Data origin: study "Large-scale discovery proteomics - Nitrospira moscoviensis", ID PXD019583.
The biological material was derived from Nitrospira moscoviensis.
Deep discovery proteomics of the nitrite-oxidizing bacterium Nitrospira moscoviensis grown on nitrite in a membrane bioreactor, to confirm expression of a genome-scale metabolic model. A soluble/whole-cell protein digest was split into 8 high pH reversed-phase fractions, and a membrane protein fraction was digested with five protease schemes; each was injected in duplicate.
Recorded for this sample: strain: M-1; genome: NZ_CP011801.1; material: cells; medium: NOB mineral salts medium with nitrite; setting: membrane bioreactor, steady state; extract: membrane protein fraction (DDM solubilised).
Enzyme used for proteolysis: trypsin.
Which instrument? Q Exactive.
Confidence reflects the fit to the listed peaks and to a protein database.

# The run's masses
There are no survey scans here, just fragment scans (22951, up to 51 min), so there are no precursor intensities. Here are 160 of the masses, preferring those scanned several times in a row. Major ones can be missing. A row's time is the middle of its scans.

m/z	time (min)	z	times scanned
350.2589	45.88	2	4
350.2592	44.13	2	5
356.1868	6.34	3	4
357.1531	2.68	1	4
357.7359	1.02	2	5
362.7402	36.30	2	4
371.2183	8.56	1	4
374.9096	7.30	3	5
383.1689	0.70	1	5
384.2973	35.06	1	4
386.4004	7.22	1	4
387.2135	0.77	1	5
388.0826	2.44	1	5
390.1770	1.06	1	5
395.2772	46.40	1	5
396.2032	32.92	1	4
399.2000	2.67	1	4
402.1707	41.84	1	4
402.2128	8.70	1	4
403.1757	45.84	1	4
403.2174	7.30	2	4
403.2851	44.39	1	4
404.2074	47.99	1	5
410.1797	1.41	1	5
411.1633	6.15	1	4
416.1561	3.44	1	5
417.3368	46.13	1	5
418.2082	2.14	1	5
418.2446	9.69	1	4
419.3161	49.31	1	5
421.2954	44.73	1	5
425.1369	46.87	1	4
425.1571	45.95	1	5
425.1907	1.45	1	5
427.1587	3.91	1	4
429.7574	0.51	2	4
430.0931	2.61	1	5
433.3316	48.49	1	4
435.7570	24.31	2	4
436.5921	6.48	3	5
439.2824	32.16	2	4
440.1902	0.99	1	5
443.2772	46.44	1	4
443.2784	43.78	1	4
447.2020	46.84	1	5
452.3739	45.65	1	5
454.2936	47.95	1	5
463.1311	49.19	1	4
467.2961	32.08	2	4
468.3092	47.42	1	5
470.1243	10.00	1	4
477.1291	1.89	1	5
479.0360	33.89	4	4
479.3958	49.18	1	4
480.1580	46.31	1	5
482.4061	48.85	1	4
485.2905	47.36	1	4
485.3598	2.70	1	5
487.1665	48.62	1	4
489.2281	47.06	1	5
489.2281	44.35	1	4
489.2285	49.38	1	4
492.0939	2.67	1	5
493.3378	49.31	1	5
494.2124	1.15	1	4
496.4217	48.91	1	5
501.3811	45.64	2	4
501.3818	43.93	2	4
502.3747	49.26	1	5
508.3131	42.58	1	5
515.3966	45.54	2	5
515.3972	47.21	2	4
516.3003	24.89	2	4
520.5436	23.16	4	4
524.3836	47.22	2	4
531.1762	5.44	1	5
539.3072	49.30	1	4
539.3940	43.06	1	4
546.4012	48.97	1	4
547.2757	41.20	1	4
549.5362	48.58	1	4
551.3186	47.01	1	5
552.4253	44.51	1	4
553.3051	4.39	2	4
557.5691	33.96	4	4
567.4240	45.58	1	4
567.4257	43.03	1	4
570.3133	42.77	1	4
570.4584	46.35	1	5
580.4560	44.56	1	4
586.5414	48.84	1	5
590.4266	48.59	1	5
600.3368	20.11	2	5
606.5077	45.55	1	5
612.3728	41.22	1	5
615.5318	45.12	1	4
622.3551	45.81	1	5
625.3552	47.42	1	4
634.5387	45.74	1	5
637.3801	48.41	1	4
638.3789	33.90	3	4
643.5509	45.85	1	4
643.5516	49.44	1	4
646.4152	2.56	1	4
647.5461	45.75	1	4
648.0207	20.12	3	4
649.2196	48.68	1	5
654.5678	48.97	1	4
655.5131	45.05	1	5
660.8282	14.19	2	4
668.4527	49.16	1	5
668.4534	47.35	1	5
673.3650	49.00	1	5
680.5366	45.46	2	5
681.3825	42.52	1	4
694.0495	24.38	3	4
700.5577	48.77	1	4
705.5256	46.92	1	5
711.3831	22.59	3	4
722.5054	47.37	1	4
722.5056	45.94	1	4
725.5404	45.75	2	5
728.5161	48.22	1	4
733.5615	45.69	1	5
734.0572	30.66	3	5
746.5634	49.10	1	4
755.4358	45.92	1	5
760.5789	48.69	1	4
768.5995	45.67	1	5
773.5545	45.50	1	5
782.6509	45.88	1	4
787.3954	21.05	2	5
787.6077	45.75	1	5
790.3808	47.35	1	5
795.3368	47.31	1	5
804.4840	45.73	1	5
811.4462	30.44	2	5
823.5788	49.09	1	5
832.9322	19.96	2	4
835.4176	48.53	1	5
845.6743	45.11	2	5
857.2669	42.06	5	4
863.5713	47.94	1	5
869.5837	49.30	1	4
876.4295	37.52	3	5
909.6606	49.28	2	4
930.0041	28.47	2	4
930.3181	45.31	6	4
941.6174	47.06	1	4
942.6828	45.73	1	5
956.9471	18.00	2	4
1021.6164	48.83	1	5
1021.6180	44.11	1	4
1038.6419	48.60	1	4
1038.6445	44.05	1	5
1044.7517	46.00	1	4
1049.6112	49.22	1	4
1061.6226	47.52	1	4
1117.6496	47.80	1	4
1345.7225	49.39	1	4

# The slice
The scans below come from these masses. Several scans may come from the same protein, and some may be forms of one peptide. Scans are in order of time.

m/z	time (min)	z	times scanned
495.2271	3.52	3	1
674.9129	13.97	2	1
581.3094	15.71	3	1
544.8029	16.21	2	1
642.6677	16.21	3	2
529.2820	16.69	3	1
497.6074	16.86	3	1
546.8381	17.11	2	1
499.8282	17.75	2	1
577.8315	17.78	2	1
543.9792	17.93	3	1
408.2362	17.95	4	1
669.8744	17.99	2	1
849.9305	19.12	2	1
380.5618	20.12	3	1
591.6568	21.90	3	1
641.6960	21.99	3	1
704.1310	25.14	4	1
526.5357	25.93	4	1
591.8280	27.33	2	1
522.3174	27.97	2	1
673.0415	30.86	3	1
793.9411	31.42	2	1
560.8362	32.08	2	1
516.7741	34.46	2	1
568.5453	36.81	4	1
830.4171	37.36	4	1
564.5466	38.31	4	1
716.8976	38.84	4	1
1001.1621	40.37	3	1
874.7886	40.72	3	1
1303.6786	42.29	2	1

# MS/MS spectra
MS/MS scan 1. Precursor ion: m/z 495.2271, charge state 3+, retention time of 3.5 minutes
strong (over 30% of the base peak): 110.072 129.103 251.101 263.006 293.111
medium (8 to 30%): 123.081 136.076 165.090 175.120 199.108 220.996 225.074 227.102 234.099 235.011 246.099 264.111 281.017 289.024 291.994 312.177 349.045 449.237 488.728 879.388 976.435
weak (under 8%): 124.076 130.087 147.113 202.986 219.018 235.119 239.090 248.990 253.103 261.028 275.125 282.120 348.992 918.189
Assignments: {"175.120": "y(1) +R", "312.177": "y(2) +H", "449.237": "y(3) +H", "879.388": "y(8)", "976.435": "y(9) +P", "488.728": "y(9)^2", "282.120": "b(3) +GSH", "264.111": "b(3)-H2O", "110.072": "immonium H"}
Leading candidate: GSHPEPGGGQMHHR (0.90)
From: DUF1579 domain-containing protein (NITMOv2_0449, A0A0K2G7H0)

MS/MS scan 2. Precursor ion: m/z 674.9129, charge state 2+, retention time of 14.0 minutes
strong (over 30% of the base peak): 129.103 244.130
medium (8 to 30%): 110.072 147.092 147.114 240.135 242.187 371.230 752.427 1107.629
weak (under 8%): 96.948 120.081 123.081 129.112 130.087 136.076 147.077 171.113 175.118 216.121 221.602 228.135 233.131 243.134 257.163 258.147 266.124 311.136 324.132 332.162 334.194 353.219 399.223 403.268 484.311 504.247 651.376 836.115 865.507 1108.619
Assignments: {"147.114": "y(1) +K", "403.268": "y(3) +KQ", "651.376": "y(5) +TF", "752.427": "y(6) +T", "865.507": "y(7) +I", "1107.629": "y(9) +EI", "242.187": "b(2) +LK", "371.230": "b(3) +E", "484.311": "b(4) +I", "129.103": "y(1)-H2O", "130.087": "y(1)-NH3", "258.147": "y(2)-NH3", "353.219": "b(3)-H2O", "120.081": "immonium F"}
Leading candidate: LKEIITTFKQK (0.99)
From: ATP synthase subunit alpha (atpA, A0A0K2G725)

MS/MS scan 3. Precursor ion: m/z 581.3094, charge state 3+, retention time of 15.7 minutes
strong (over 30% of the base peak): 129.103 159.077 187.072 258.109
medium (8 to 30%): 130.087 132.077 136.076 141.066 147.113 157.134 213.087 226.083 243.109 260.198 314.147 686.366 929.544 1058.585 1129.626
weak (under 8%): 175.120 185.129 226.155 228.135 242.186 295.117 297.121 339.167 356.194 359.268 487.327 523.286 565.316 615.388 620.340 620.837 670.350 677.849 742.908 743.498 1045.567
Assignments: {"147.113": "y(1) +K", "260.198": "y(2) +I", "359.268": "y(3) +V", "487.327": "y(4) +Q", "615.388": "y(5) +Q", "929.544": "y(8) +GEK", "1058.585": "y(9) +E", "1129.626": "y(10) +A", "565.316": "y(10)^2", "686.366": "y(12)^2 +NQ", "742.908": "y(13)^2 +I", "187.072": "b(2) +DA", "258.109": "b(3) +A", "129.103": "y(1)-H2O", "130.087": "y(1)-NH3", "242.186": "y(2)-H2O", "620.340": "y(11)-H2O^2", "620.837": "y(11)-NH3^2", "677.849": "y(12)-NH3^2", "159.077": "a(2)", "157.134": "int AI-CO", "185.129": "int AI", "228.135": "int IN", "243.109": "int NQ", "314.147": "int NQA", "356.194": "int INQ"}
Leading candidate: DAAINQAEGEKQQVIK (0.99)
From: Stomatin-like protein 2 (Stoml, A0A0K2GK56)

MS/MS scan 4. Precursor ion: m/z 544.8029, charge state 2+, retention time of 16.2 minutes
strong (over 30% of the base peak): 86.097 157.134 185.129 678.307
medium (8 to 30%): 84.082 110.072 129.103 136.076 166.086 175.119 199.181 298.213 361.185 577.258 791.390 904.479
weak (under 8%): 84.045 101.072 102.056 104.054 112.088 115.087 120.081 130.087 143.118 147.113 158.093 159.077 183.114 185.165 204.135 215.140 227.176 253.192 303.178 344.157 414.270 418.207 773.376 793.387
Assignments: {"175.119": "y(1) +R", "361.185": "y(3) +GE", "577.258": "y(5) +SE", "678.307": "y(6) +T", "791.390": "y(7) +L", "904.479": "y(8) +I", "185.129": "b(2) +AL", "298.213": "b(3) +I", "158.093": "y(1)-NH3", "344.157": "y(3)-NH3", "773.376": "y(7)-H2O", "157.134": "a(2)", "199.181": "int LI-CO", "215.140": "int LT", "227.176": "int LI", "84.045": "immonium E-H2O", "86.097": "immonium L/I", "102.056": "immonium E", "112.088": "immonium R-NH3"}
Leading candidate: ALILTSEGER (0.99)
From: Stomatin-like protein 2 (Stoml, A0A0K2GK56)

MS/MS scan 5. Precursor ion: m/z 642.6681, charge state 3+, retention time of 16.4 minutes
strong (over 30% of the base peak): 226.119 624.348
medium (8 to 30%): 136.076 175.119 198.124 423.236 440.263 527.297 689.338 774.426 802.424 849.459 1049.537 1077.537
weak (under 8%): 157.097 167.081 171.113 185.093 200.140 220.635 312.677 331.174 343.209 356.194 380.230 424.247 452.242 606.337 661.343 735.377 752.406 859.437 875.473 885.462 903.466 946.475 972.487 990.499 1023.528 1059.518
Assignments: {"175.119": "y(1) +R", "343.209": "y(3) +PA", "440.263": "y(4) +P", "220.635": "y(4)^2", "527.297": "y(5) +S", "624.348": "y(6) +P", "312.677": "y(6)^2", "752.406": "y(7) +Q", "849.459": "y(8) +P", "1023.528": "y(10) +SS", "689.338": "b(6)", "802.424": "b(7) +I", "903.466": "b(8) +T", "452.242": "b(8)^2", "990.499": "b(9) +S", "1077.537": "b(10) +S", "423.236": "y(4)-NH3", "606.337": "y(6)-H2O", "735.377": "y(7)-NH3", "885.462": "b(8)-H2O", "972.487": "b(9)-H2O", "1059.518": "b(10)-H2O", "661.343": "a(6)", "774.426": "a(7)", "875.473": "a(8)", "1049.537": "a(10)", "157.097": "int SP-CO", "167.081": "int SP-H2O", "185.093": "int SP", "198.124": "int PQ-CO", "226.119": "int PQ"}
Leading candidate: AREQGFITSSPQPSPPAR (0.99)
From: Urease subunit beta (ureB, A0A0K2G9Q4)

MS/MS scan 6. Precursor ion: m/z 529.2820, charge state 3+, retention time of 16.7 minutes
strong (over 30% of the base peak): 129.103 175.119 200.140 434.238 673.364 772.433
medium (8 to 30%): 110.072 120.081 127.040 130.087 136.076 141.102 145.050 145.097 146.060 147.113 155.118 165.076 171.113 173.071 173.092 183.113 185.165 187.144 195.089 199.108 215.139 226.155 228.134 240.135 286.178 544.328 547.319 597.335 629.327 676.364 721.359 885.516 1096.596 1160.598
Assignments: {"147.113": "y(1) +K", "721.359": "y(6)", "1160.598": "y(10)", "629.327": "y(11)^2 +P", "228.134": "b(2) +NI", "129.103": "y(1)-H2O", "130.087": "y(1)-NH3", "1096.596": "y(10)-CH4SO", "200.140": "a(2)"}
Leading candidate: NITPPKDVLNAM(ox)EK (0.90)
From: Stomatin-like protein 2 (Stoml, A0A0K2GK56)

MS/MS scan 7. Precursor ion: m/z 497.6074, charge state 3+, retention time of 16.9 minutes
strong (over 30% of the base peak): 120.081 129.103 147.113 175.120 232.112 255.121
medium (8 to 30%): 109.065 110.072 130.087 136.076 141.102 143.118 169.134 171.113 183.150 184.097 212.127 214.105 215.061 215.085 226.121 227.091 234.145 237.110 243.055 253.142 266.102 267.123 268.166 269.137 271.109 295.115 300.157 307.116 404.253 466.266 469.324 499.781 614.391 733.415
Assignments: {"147.113": "y(1) +K", "234.145": "y(2) +S", "404.253": "y(4) +GL", "614.391": "y(6) +PI", "129.103": "y(1)-H2O", "130.087": "y(1)-NH3", "136.076": "immonium Y"}
Leading candidate: M(ox)PYINKNPIGLSK (0.90)
From: Putative Cytochrome c (NITMOv2_0738, A0A0K2G8I9)

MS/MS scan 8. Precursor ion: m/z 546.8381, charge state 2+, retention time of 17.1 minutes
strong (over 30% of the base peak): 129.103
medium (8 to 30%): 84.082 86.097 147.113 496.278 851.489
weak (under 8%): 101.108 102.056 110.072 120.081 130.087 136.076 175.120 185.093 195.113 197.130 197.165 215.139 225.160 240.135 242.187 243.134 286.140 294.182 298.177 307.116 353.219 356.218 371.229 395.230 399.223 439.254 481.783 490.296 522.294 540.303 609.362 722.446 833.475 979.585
Relative to scan 2, the neutral mass is about 256.15 Da lighter. Recurring here: that scan's b(2), b(3) and y(1). Shifted by that mass: that scan's y(5) to 395.230 (y(3) here), y(6) to 496.278 (y(4) here), y(7) to 609.362 (y(5) here), y(9) to 851.489 (y(7) here).
Assignments: {"147.113": "y(1) +K", "294.182": "y(2) +F", "395.230": "y(3) +T", "496.278": "y(4) +T", "609.362": "y(5) +I", "722.446": "y(6) +I", "851.489": "y(7) +E", "979.585": "y(8) +K", "490.296": "y(8)^2", "242.187": "b(2) +LK", "371.229": "b(3) +E", "129.103": "y(1)-H2O", "130.087": "y(1)-NH3", "833.475": "y(7)-H2O", "481.783": "y(8)-NH3^2", "225.160": "b(2)-NH3", "353.219": "b(3)-H2O", "197.130": "int IT-H2O", "215.139": "int IT", "243.134": "int EI", "356.218": "int EII", "84.082": "immonium K-NH3", "86.097": "immonium L/I", "101.108": "immonium K", "102.056": "immonium E", "120.081": "immonium F"}
Leading candidate: LKEIITTFK (0.99)
From: ATP synthase subunit alpha (atpA, A0A0K2G725)

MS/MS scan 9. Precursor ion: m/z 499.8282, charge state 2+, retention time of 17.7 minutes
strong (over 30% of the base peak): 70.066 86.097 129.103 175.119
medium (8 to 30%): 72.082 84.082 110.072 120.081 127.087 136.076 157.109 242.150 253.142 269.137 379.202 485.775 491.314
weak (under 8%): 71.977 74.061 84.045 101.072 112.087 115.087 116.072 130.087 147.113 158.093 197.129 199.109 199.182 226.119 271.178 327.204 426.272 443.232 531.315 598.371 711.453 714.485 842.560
Assignments: {"175.119": "y(1) +R", "714.485": "y(6)", "842.560": "y(7) +Q", "598.371": "b(5)", "711.453": "b(6) +L", "157.109": "y(1)-H2O", "158.093": "y(1)-NH3", "271.178": "y(2)-NH3", "491.314": "prec-NH3^2", "84.045": "immonium Q-NH3", "86.097": "immonium L/I", "101.072": "immonium Q", "112.087": "immonium R-NH3"}
Leading candidate: RQLSLLLR (0.99)
From: ATP synthase subunit alpha (atpA, A0A0K2G725)

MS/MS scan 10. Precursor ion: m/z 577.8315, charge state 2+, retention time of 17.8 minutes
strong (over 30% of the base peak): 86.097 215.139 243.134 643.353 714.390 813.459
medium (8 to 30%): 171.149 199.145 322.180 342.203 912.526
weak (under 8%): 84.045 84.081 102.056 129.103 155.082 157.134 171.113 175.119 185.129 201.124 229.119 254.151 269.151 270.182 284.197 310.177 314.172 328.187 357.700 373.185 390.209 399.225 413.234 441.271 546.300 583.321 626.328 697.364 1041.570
Assignments: {"175.119": "y(1) +R", "390.209": "y(3) +NT", "546.300": "y(5) +GV", "643.353": "y(6) +P", "322.180": "y(6)^2", "714.390": "y(7) +A", "357.700": "y(7)^2", "813.459": "y(8) +V", "912.526": "y(9) +V", "1041.570": "y(10) +E", "243.134": "b(2) +IE", "342.203": "b(3) +V", "441.271": "b(4) +V", "373.185": "y(3)-NH3", "626.328": "y(6)-NH3", "697.364": "y(7)-NH3", "215.139": "a(2)", "155.082": "int PG", "171.113": "int VA", "171.149": "int VV-CO", "199.145": "int VV", "201.124": "int EV-CO", "229.119": "int EV", "254.151": "int PGV", "270.182": "int VVA", "310.177": "int EVV-H2O", "328.187": "int EVV", "399.225": "int EVVA", "84.045": "immonium E-H2O", "86.097": "immonium L/I", "102.056": "immonium E"}
Leading candidate: IEVVAPGVNTR (0.99)
From: ATP synthase subunit alpha (atpA, A0A0K2G725)

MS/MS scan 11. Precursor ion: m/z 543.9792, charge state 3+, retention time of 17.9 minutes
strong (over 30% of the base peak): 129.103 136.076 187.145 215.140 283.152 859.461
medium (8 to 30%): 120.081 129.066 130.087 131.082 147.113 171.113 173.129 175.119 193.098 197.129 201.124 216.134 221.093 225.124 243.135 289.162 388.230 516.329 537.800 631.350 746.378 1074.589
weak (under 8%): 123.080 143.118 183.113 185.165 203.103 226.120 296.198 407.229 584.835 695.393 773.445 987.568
Assignments: {"175.119": "y(1) +R", "289.162": "y(3) +GG", "388.230": "y(4) +V", "516.329": "y(5) +K", "631.350": "y(6) +D", "746.378": "y(7) +D", "859.461": "y(8) +I", "987.568": "y(9) +K", "1074.589": "y(10) +S", "537.800": "y(10)^2", "243.135": "b(2) +EI", "225.124": "b(2)-H2O", "215.140": "a(2)"}
Leading candidate: EIVTISKIDDKVGGR (0.99)
From: ATP synthase subunit alpha (atpA, A0A0K2G725)

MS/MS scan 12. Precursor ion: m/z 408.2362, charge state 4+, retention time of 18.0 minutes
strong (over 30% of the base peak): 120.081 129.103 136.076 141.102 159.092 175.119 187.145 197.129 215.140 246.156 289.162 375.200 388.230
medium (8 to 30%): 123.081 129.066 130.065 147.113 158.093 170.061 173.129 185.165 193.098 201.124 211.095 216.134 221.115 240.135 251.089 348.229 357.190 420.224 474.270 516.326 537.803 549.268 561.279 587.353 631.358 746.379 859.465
The same neutral mass as scan 11, at another charge and at about the same time. Recurring here: that scan's y(1), y(3), y(4), y(5), y(6), y(7), y(8) and y(10)^2.
Assignments: {"175.119": "y(1) +R", "289.162": "y(3) +GG", "388.230": "y(4) +V", "516.326": "y(5) +K", "631.358": "y(6) +D", "746.379": "y(7) +D", "859.465": "y(8) +I", "537.803": "y(10)^2 +SK", "158.093": "y(1)-NH3", "215.140": "a(2)"}
Leading candidate: EIVTISKIDDKVGGR (0.99)
From: ATP synthase subunit alpha (atpA, A0A0K2G725)

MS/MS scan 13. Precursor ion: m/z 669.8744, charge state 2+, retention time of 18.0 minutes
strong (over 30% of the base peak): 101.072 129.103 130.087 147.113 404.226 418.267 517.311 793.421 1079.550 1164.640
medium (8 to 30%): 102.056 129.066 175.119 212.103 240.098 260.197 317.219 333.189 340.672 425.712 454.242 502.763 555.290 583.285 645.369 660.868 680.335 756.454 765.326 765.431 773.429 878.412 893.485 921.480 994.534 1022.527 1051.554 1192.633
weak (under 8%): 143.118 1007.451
Assignments: {"147.113": "y(1) +K", "260.197": "y(2) +I", "317.219": "y(3) +G", "418.267": "y(4) +T", "454.242": "b(4)", "583.285": "b(5) +E", "680.335": "b(6) +P", "340.672": "b(6)^2", "793.421": "b(7) +L", "921.480": "b(8) +Q", "1022.527": "b(9) +T", "1079.550": "b(10) +G", "1192.633": "b(11) +I", "129.103": "y(1)-H2O", "130.087": "y(1)-NH3", "502.763": "b(9)-H2O^2", "555.290": "a(5)", "765.431": "a(7)", "893.485": "a(8)", "994.534": "a(9)", "1051.554": "a(10)", "1164.640": "a(11)", "660.868": "prec-H2O^2", "101.072": "immonium Q", "102.056": "immonium E"}
Leading candidate: (pyro)-QSVREPLQTGIK (0.99)
From: ATP synthase subunit alpha (atpA, A0A0K2G725)

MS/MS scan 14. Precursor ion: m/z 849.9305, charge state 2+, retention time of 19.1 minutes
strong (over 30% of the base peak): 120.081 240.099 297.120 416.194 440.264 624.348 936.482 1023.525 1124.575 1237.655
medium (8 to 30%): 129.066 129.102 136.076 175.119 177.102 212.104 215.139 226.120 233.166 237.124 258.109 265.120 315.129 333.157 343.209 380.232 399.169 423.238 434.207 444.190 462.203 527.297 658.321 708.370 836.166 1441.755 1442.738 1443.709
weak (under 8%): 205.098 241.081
Compared with scan 5, the neutral mass is about 227.14 Da lighter. Shared peaks include scan 5's y(1), y(3), y(4), y(5), y(6) and y(10). Shifted by that mass: that scan's b(6) to 462.203 (b(4) here).
Assignments: {"175.119": "y(1) +R", "343.209": "y(3) +PA", "440.264": "y(4) +P", "527.297": "y(5) +S", "624.348": "y(6) +P", "936.482": "y(9) +SPQ", "1023.525": "y(10) +S", "1124.575": "y(11) +T", "1237.655": "y(12) +I", "1441.755": "y(14) +GF", "258.109": "b(2) +EQ", "315.129": "b(3) +G", "462.203": "b(4) +F", "423.238": "y(4)-NH3", "240.099": "b(2)-H2O", "241.081": "b(2)-NH3", "297.120": "b(3)-H2O", "444.190": "b(4)-H2O", "658.321": "b(6)-H2O", "434.207": "a(4)", "177.102": "int GF-CO", "205.098": "int GF", "215.139": "int IT", "226.120": "int PQ", "333.157": "int QGF", "120.081": "immonium F"}
Leading candidate: EQGFITSSPQPSPPAR (0.99)
From: Urease subunit beta (ureB, A0A0K2G9Q4)

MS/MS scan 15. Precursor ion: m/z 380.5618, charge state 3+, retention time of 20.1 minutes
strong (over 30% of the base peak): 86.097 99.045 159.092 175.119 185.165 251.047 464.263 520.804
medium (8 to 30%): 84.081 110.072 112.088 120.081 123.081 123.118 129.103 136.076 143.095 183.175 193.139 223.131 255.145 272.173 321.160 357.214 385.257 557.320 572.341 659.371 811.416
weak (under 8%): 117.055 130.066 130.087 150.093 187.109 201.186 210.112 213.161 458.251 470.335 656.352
Assignments: {"175.119": "y(1) +R", "272.173": "y(2) +P", "458.251": "y(3) +W", "557.320": "y(4) +V", "357.214": "y(5)^2 +R", "464.263": "y(7)^2 +VD", "520.804": "y(8)^2 +L", "213.161": "b(2) +VL", "255.145": "y(2)-NH3", "811.416": "y(6)-NH3", "185.165": "a(2)", "86.097": "immonium L/I", "112.088": "immonium R-NH3", "159.092": "immonium W"}
Leading candidate: VLVDRVWPR (0.99)
From: Uroporphyrin-III C-methyltransferase (NITMOv2_2023, A0A0K2GBW9)

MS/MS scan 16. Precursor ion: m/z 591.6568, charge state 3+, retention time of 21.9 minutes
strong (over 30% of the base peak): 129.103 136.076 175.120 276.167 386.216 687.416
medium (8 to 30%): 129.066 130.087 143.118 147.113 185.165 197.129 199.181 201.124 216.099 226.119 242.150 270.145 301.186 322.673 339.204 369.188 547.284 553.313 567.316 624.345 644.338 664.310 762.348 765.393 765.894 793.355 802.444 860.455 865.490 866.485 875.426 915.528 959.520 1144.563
Assignments: {"175.120": "y(1) +R", "276.167": "y(2) +T", "547.284": "y(5) +GVN(deam)", "644.338": "y(6) +P", "322.673": "y(6)^2", "860.455": "b(8)", "959.520": "b(9) +V", "270.145": "b(3)-H2O", "226.119": "int APG"}
Leading candidate: SSLSSRIEVVAPGVN(deam)TR (0.90)
From: ATP synthase subunit alpha (atpA, A0A0K2G725)

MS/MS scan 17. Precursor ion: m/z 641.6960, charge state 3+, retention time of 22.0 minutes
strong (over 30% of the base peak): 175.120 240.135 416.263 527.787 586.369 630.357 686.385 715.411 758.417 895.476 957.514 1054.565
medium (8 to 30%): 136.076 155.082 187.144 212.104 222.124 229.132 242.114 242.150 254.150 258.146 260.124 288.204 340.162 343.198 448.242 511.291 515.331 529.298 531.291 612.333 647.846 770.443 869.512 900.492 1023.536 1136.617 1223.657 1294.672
Assignments: {"175.120": "y(1) +R", "288.204": "y(2) +L", "416.263": "y(3) +Q", "515.331": "y(4) +V", "586.369": "y(5) +A", "715.411": "y(6) +E", "900.492": "y(8) +GQ", "957.514": "y(9) +G", "1054.565": "y(10) +P", "527.787": "y(10)^2", "529.298": "b(5)", "770.443": "b(7) +IQ", "869.512": "b(8) +V", "1136.617": "y(11)-NH3", "511.291": "b(5)-H2O", "155.082": "int PG", "212.104": "int PGG", "242.150": "int IQ", "254.150": "int VPG", "340.162": "int PGGQ", "343.198": "int TIQ"}
Leading candidate: KVAETIQVPGGQEAVQLR (0.99)
From: Stomatin-like protein 2 (Stoml, A0A0K2GK56)

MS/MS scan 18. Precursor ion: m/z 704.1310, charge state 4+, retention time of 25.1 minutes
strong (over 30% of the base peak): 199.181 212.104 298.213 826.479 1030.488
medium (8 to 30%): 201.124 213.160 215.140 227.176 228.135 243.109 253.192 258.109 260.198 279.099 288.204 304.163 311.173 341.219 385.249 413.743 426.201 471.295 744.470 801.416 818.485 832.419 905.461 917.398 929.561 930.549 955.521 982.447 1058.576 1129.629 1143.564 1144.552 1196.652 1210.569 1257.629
Assignments: {"260.198": "y(2) +IK", "1058.576": "y(9)", "1129.629": "y(10) +A", "1257.629": "y(23)^2", "298.213": "b(3) +ALI"}
Leading candidate: ALILTSEGERDAAINQAEGEKQQVIK selected as M+2 (0.60)
From: Stomatin-like protein 2 (Stoml, A0A0K2GK56), if the peptide is right

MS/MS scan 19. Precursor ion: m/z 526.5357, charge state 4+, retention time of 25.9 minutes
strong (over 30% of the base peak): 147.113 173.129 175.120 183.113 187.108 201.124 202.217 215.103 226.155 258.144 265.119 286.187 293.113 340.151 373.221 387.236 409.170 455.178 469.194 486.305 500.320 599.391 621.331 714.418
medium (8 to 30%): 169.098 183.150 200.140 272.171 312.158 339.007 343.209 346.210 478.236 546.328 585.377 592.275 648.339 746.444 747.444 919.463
Assignments: {"147.113": "y(1) +K", "478.236": "y(4) +AME", "592.275": "y(5) +N", "919.463": "y(8) +DVL", "621.331": "y(11)^2 +PPK", "293.113": "b(2) +YE", "648.339": "b(5) +IKN", "258.144": "y(2)-H2O", "265.119": "a(2)"}
Leading candidate: YEIKNITPPKDVLNAMEK (0.90)
From: Stomatin-like protein 2 (Stoml, A0A0K2GK56)

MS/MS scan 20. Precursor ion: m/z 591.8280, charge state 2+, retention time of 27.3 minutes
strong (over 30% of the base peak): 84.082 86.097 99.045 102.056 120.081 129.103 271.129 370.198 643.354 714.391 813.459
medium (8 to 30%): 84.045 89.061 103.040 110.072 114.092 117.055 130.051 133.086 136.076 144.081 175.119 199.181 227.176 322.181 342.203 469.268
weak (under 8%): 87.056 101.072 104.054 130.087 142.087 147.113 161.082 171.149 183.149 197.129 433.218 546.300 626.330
Compared with scan 10, the neutral mass is about 27.99 Da heavier. Recurring here: that scan's y(1), y(5), y(6), y(6)^2, y(7) and y(8). Shifted by that mass: scan 10's b(2) to 271.129, b(3) to 370.198, b(4) to 469.268.
Assignments: {"175.119": "y(1) +R", "546.300": "y(5)", "643.354": "y(6) +P", "322.181": "y(6)^2", "714.391": "y(7) +A", "813.459": "y(8) +V", "142.087": "b(1) +(fo)-I", "271.129": "b(2) +E", "370.198": "b(3) +V", "469.268": "b(4) +V", "626.330": "y(6)-NH3", "114.092": "a(1)", "342.203": "a(3)", "84.045": "immonium E-H2O", "86.097": "immonium L/I", "87.056": "immonium N", "102.056": "immonium E"}
Leading candidate: (fo)-IEVVAPGVNTR (0.90)
From: ATP synthase subunit alpha (atpA, A0A0K2G725)

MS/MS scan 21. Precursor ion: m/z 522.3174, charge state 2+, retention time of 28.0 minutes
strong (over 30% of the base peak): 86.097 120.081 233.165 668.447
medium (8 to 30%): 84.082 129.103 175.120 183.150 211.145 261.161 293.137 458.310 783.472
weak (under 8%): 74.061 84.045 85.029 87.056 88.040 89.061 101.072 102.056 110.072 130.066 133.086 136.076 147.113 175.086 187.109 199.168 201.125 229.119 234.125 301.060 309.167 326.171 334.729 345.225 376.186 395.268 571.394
Assignments: {"175.120": "y(1) +R", "345.225": "y(3) +AV", "458.310": "y(4) +I", "571.394": "y(5) +I", "668.447": "y(6) +P", "334.729": "y(6)^2", "783.472": "y(7) +D", "261.161": "b(2) +FL", "376.186": "b(3) +D", "233.165": "a(2)", "183.150": "int PI-CO", "201.125": "int LD-CO", "211.145": "int PI", "229.119": "int LD", "326.171": "int LDP", "395.268": "int PIIA", "86.097": "immonium L/I", "88.040": "immonium D", "120.081": "immonium F"}
Leading candidate: FLDPIIAVR (0.99)
From: ParB-like N-terminal domain-containing protein (NITMOv2_0036, A0A0K2G6C6)

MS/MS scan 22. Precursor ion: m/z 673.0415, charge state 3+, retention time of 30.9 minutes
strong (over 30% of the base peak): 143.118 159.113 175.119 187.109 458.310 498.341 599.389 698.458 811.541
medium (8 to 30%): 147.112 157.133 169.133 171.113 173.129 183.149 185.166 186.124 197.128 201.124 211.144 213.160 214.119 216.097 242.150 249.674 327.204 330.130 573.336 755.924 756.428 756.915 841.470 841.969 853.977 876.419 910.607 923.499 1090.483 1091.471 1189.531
Assignments: {"175.119": "y(1) +R", "458.310": "y(4) +LAV", "573.336": "y(5) +D", "756.915": "y(14)^2", "841.969": "y(16)^2 +GI", "923.499": "y(17)^2 +Y", "171.113": "b(2) +VA", "143.118": "a(2)", "327.204": "int LVN"}
Leading candidate: VAYGIN(deam)GLVNGRLDDLAVR selected as M+1 (0.45); VAYGINGLVN(deam)GRLDDLAVR selected as M+1 (0.35); VAYGINGLVNGRLDDLAVR selected as M+2 (0.05)
The 1 Da shift has two readings: isotope or deamidation.
From: Urease subunit beta (ureB, A0A0K2G9Q4)

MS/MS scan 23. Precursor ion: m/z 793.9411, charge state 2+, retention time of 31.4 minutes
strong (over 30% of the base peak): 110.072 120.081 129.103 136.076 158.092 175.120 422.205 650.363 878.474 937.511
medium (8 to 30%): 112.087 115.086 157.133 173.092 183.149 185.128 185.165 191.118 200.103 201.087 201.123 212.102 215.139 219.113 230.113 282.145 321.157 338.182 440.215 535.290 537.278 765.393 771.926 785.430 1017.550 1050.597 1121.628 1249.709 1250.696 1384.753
Assignments: {"175.120": "y(1) +R", "338.182": "y(2) +Y", "537.278": "y(4) +AQ", "650.363": "y(5) +L", "765.393": "y(6) +D", "878.474": "y(7) +L", "282.145": "b(3) +(pyro)-QVA", "440.215": "b(5) +GT", "937.511": "b(9)", "1050.597": "b(10) +L", "1121.628": "b(11) +A", "158.092": "y(1)-NH3", "1017.550": "y(8)-NH3", "321.157": "b(4)-H2O", "422.205": "b(5)-H2O", "535.290": "b(6)-H2O", "785.430": "prec-NH3^2", "157.133": "int LA-CO", "185.128": "int LA", "200.103": "int AQ", "212.102": "int AGT-H2O", "215.139": "int TL", "230.113": "int AGT", "112.087": "immonium R-NH3", "136.076": "immonium Y"}
Leading candidate: (pyro)-QVAGTLRLDLAQYR (0.99)
From: ATP synthase subunit alpha (atpA, A0A0K2G725)

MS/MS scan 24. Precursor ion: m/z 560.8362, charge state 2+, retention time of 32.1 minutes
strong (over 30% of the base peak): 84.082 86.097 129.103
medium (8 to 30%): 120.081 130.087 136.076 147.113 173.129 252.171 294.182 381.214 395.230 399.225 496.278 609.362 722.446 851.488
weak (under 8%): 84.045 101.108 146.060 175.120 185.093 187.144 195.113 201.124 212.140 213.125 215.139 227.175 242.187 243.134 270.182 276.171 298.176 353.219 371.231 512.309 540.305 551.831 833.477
Relative to scan 8, the neutral mass is about 28.00 Da heavier. Shared peaks include that scan's y(1), y(2), y(3), y(4), y(5), y(6) and y(7). Moved by the same mass: scan 8's b(2) to 270.182, b(3) to 399.225.
Assignments: {"147.113": "y(1) +K", "294.182": "y(2) +F", "395.230": "y(3) +T", "496.278": "y(4) +T", "609.362": "y(5) +I", "722.446": "y(6) +I", "851.488": "y(7) +E", "270.182": "b(2) +(fo)-LK", "399.225": "b(3) +E", "512.309": "b(4) +I", "129.103": "y(1)-H2O", "130.087": "y(1)-NH3", "276.171": "y(2)-H2O", "833.477": "y(7)-H2O", "252.171": "b(2)-H2O", "381.214": "b(3)-H2O", "242.187": "a(2)", "371.231": "a(3)", "551.831": "prec-H2O^2", "187.144": "int IT-CO", "215.139": "int IT", "227.175": "int II", "243.134": "int EI", "84.045": "immonium E-H2O", "84.082": "immonium K-NH3", "86.097": "immonium L/I", "101.108": "immonium K", "120.081": "immonium F"}
Leading candidate: (fo)-LKEIITTFK (0.90)
From: ATP synthase subunit alpha (atpA, A0A0K2G725)

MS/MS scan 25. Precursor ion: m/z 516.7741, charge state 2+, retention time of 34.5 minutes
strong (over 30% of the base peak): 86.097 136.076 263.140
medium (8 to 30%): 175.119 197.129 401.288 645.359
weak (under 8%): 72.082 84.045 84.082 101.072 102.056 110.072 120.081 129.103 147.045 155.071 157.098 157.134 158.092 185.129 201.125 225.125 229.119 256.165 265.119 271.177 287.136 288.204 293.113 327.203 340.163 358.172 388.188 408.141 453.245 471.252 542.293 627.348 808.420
Assignments: {"175.119": "y(1) +R", "288.204": "y(2) +I", "401.288": "y(3) +L", "645.359": "y(5) +ED", "808.420": "y(6) +Y", "225.125": "b(2) +(pyro)-QL", "388.188": "b(3) +Y", "158.092": "y(1)-NH3", "271.177": "y(2)-NH3", "627.348": "y(5)-H2O", "84.045": "a(1)", "197.129": "a(2)", "201.125": "int DL-CO", "229.119": "int DL", "265.119": "int YE-CO", "293.113": "int YE", "408.141": "int YED", "86.097": "immonium L/I", "101.072": "immonium Q", "102.056": "immonium E", "136.076": "immonium Y"}
Leading candidate: (pyro)-QLYEDLIR (0.99)
From: Outer membrane lipoprotein BamD-like domain-containing protein (NITMOv2_4838, A0A0K2GJT9)

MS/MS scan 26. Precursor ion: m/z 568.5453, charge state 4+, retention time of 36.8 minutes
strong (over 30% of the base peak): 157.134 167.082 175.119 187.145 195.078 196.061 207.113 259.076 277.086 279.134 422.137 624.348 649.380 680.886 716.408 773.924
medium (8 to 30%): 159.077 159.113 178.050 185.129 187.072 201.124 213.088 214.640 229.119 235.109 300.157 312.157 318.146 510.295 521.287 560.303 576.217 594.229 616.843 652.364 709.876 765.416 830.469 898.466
Assignments: {"649.380": "y(5)", "510.295": "y(8)^2 +RVD", "624.348": "y(10)^2 +ID", "680.886": "y(11)^2 +L", "716.408": "y(12)^2 +A", "773.924": "y(13)^2 +D", "830.469": "y(14)^2 +I", "277.086": "b(2) +EM(ox)", "765.416": "y(13)-NH3^2", "213.088": "b(2)-CH4SO", "259.076": "b(2)-H2O", "422.137": "b(3)-H2O", "594.229": "b(5)-H2O", "300.157": "int IDA"}
Leading candidate: EM(ox)YATIDALIDRVDAQFRK (0.90)
From: Ribosome hibernation promoting factor (NITMOv2_1239, A0A0K2GAN6)

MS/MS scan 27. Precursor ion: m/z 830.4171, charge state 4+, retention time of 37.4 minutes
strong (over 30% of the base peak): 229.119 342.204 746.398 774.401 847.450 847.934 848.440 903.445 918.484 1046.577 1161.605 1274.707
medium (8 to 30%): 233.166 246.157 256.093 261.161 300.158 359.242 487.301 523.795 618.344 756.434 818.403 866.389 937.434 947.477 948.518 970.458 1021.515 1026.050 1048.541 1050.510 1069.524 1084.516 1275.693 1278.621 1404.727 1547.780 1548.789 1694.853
Assignments: {"246.157": "y(2) +AR", "359.242": "y(3) +L", "487.301": "y(4) +Q", "618.344": "y(5) +M", "746.398": "y(6) +Q", "847.450": "y(7) +T", "918.484": "y(8) +A", "1046.577": "y(9) +K", "523.795": "y(9)^2", "1161.605": "y(10) +D", "1274.707": "y(11) +L", "1547.780": "y(14) +GSE", "774.401": "y(14)^2", "1694.853": "y(15) +F", "847.934": "y(15)^2", "947.477": "y(17)^2 +AQ", "229.119": "b(2) +LD", "342.204": "b(3) +L", "1278.621": "b(11)", "903.445": "y(16)-NH3^2", "300.158": "int DLA", "848.440": "y(15)^2 13C", "1548.789": "y(14) 13C"}
Leading candidate: LDLAQYREM(ox)AAFAQFGSELDKATQMQLAR (0.99)
From: ATP synthase subunit alpha (atpA, A0A0K2G725)

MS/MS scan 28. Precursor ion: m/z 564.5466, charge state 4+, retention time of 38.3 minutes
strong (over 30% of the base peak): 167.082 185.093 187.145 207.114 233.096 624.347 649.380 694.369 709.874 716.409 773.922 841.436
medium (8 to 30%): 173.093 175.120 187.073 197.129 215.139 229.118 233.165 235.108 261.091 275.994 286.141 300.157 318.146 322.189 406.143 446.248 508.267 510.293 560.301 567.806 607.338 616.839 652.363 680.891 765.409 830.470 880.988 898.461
Against scan 26, the neutral mass is about 15.99 Da lighter. Shared peaks include that scan's y(5), y(8)^2, y(10)^2, y(11)^2, y(12)^2, y(13)^2 and y(14)^2. Shifted by that mass: scan 26's b(2) to 261.091.
Assignments: {"649.380": "y(5)", "510.293": "y(8)^2 +RVD", "567.806": "y(9)^2 +D", "624.347": "y(10)^2 +I", "680.891": "y(11)^2 +L", "716.409": "y(12)^2 +A", "773.922": "y(13)^2 +D", "830.470": "y(14)^2 +I", "880.988": "y(15)^2 +T", "261.091": "b(2) +EM", "765.409": "y(13)-NH3^2", "406.143": "b(3)-H2O", "233.096": "a(2)", "286.141": "int VDA", "300.157": "int IDA"}
Leading candidate: EMYATIDALIDRVDAQFRK (0.99)
From: Ribosome hibernation promoting factor (NITMOv2_1239, A0A0K2GAN6)

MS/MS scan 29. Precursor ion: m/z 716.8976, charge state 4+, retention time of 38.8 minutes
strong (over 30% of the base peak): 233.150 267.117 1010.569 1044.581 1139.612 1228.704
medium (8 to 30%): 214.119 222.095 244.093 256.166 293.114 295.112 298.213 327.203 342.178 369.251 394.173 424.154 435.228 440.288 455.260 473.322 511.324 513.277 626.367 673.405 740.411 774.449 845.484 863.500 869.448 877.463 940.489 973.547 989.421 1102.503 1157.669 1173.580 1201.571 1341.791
Assignments: {"473.322": "y(4)", "673.405": "y(6) +AE", "774.449": "y(7) +T", "845.484": "y(8) +A", "973.547": "y(9) +Q", "1044.581": "y(10) +A", "1157.669": "y(11) +I", "1228.704": "y(12) +A", "1341.791": "y(13) +L", "513.277": "b(4)", "626.367": "b(5) +I", "740.411": "b(6) +N", "869.448": "b(7) +E", "435.228": "b(7)^2", "940.489": "b(8) +A", "214.119": "int AAA", "256.166": "int AAI", "298.213": "int AIL", "327.203": "int AAAI", "369.251": "int AAIL"}
Leading candidate: KQQQINEAEGAAAAILAIAQATAEGLRK (0.99)
From: Stomatin-like protein 2 (Stoml, A0A0K2GK56)

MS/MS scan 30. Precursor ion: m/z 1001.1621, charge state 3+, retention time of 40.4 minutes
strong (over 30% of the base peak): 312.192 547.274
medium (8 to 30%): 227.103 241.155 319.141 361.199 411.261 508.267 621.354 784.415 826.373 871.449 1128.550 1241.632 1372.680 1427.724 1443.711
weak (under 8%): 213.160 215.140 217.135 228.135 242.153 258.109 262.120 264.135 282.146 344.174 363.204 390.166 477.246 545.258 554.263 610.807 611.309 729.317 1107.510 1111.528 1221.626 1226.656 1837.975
Assignments: -
Leading candidate: unassigned

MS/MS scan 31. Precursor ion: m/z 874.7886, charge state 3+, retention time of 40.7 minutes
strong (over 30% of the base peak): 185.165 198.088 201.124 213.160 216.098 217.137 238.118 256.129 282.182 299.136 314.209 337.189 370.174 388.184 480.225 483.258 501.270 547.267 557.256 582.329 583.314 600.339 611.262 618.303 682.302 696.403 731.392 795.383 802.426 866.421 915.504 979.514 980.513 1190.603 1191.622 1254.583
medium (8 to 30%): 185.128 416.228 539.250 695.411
Assignments: {"480.225": "y(4)", "611.262": "y(5) +M", "682.302": "y(6) +A", "795.383": "y(7) +L", "866.421": "y(8) +A", "979.514": "y(9) +I", "1254.583": "y(12) +GSM", "388.184": "b(4)", "501.270": "b(5) +L", "600.339": "b(6) +V", "416.228": "y(4)-CH4SO", "618.303": "y(6)-CH4SO", "731.392": "y(7)-CH4SO", "802.426": "y(8)-CH4SO", "547.267": "y(10)-NH3^2", "1190.603": "y(12)-CH4SO", "370.174": "b(4)-H2O", "483.258": "b(5)-H2O", "582.329": "b(6)-H2O", "583.314": "b(6)-NH3", "695.411": "b(7)-H2O", "696.403": "b(7)-NH3", "185.128": "int IA", "185.165": "int LV-CO", "198.088": "int TN-H2O", "213.160": "int LV", "216.098": "int TN", "238.118": "int PAS-H2O", "256.129": "int PAS", "282.182": "int LPA", "314.209": "int TLV", "557.256": "int PASVSD", "980.513": "y(9) 13C"}
Leading candidate: ATNTLVLPASVSDVGSMIALAMSAM(ox)R (0.90)
From: Stomatin-like protein 2 (Stoml, A0A0K2GK56)

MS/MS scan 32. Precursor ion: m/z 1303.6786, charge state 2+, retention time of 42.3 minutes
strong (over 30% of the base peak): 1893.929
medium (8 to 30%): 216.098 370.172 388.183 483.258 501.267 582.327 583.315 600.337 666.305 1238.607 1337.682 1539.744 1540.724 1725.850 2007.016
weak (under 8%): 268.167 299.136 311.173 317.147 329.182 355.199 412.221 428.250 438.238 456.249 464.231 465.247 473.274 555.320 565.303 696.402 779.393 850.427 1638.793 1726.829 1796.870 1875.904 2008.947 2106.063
Relative to scan 31, this peptide measures about 16.00 Da lighter. The peaks in common include that scan's b(4), b(5) and b(6). Shifted by that mass: that scan's y(4) to 464.231, y(6) to 666.305, y(7) to 779.393, y(8) to 850.427, y(12) to 1238.607.
Assignments: {"464.231": "y(4)", "666.305": "y(6) +AM", "779.393": "y(7) +L", "850.427": "y(8) +A", "1238.607": "y(12)", "1337.682": "y(13) +V", "1539.744": "y(15) +SD", "1638.793": "y(16) +V", "1725.850": "y(17) +S", "1796.870": "y(18) +A", "1893.929": "y(19) +P", "2007.016": "y(20) +L", "2106.063": "y(21) +V", "388.183": "b(4)", "501.267": "b(5) +L", "600.337": "b(6) +V", "1875.904": "y(19)-H2O", "370.172": "b(4)-H2O", "483.258": "b(5)-H2O", "582.327": "b(6)-H2O", "583.315": "b(6)-NH3", "696.402": "b(7)-NH3", "473.274": "a(5)", "216.098": "int TN", "299.136": "int TNT-H2O", "311.173": "int NTL-H2O", "317.147": "int TNT", "329.182": "int NTL", "355.199": "int PASV", "428.250": "int NTLV"}
Leading candidate: ATNTLVLPASVSDVGSMIALAMSAMR (0.99)
From: Stomatin-like protein 2 (Stoml, A0A0K2GK56)

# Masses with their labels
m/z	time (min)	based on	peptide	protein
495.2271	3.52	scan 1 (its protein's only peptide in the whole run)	GSHPEPGGGQMHHR	DUF1579 domain-containing protein (A0A0K2G7H0) (rests on one peptide)
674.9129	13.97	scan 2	LKEIITTFKQK	atpA
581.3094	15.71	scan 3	DAAINQAEGEKQQVIK	Stoml
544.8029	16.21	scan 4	ALILTSEGER	Stoml
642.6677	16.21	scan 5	AREQGFITSSPQPSPPAR	ureB
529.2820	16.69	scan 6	NITPPKDVLNAM(ox)EK	Stoml
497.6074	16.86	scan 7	M(ox)PYINKNPIGLSK	Putative Cytochrome c (A0A0K2G8I9)
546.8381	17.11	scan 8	LKEIITTFK	atpA
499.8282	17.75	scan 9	RQLSLLLR	atpA
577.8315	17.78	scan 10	IEVVAPGVNTR	atpA
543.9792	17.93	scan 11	EIVTISKIDDKVGGR	atpA
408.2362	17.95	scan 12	EIVTISKIDDKVGGR	atpA
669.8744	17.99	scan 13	(pyro)-QSVREPLQTGIK	atpA
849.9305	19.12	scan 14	EQGFITSSPQPSPPAR	ureB
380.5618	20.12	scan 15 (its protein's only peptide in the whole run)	VLVDRVWPR	Uroporphyrin-III C-methyltransferase (A0A0K2GBW9) (rests on one peptide)
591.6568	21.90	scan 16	SSLSSRIEVVAPGVN(deam)TR	atpA
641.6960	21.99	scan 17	KVAETIQVPGGQEAVQLR	Stoml
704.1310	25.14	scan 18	ALILTSEGERDAAINQAEGEKQQVIK selected as M+2 (uncertain)	Stoml, if the peptide is right
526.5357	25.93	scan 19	YEIKNITPPKDVLNAMEK	Stoml
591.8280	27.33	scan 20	(fo)-IEVVAPGVNTR	atpA
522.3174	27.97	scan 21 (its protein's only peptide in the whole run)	FLDPIIAVR	ParB-like N-terminal domain-containing protein (A0A0K2G6C6) (rests on one peptide)
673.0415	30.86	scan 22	VAYGIN(deam)GLVNGRLDDLAVR selected as M+1 (uncertain)	ureB
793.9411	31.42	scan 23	(pyro)-QVAGTLRLDLAQYR	atpA
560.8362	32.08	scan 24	(fo)-LKEIITTFK	atpA
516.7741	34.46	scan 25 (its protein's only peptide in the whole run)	(pyro)-QLYEDLIR	Outer membrane lipoprotein BamD-like domain-containing protein (A0A0K2GJT9) (rests on one peptide)
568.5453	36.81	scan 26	EM(ox)YATIDALIDRVDAQFRK	Ribosome hibernation promoting factor (A0A0K2GAN6)
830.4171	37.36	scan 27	LDLAQYREM(ox)AAFAQFGSELDKATQMQLAR	atpA
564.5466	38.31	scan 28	EMYATIDALIDRVDAQFRK	Ribosome hibernation promoting factor (A0A0K2GAN6)
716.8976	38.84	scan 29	KQQQINEAEGAAAAILAIAQATAEGLRK	Stoml
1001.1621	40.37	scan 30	unassigned	-
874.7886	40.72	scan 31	ATNTLVLPASVSDVGSMIALAMSAM(ox)R	Stoml
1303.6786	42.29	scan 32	ATNTLVLPASVSDVGSMIALAMSAMR	Stoml

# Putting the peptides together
- Scans 2, 8, 9, 10, 11, 12, 13, 16, 20, 23, 24 and 27: 9 peptides of ATP synthase subunit alpha (atpA, A0A0K2G725). These scans cover residues 123-151, 271-278, 377-412 and 474-499 of its 505 residues.
- Scans 3, 4, 6, 17, 19, 29, 31 and 32: 7 peptides of Stomatin-like protein 2 (Stoml, A0A0K2GK56). These scans cover residues 160-177, 187-212, 218-262 and 277-302 of its 312 residues. Scan 18 may belong here too.
- Scans 5, 14 and 22: 3 peptides of Urease subunit beta (ureB, A0A0K2G9Q4). These scans cover residues 119-137 and 144-161 of its 164 residues.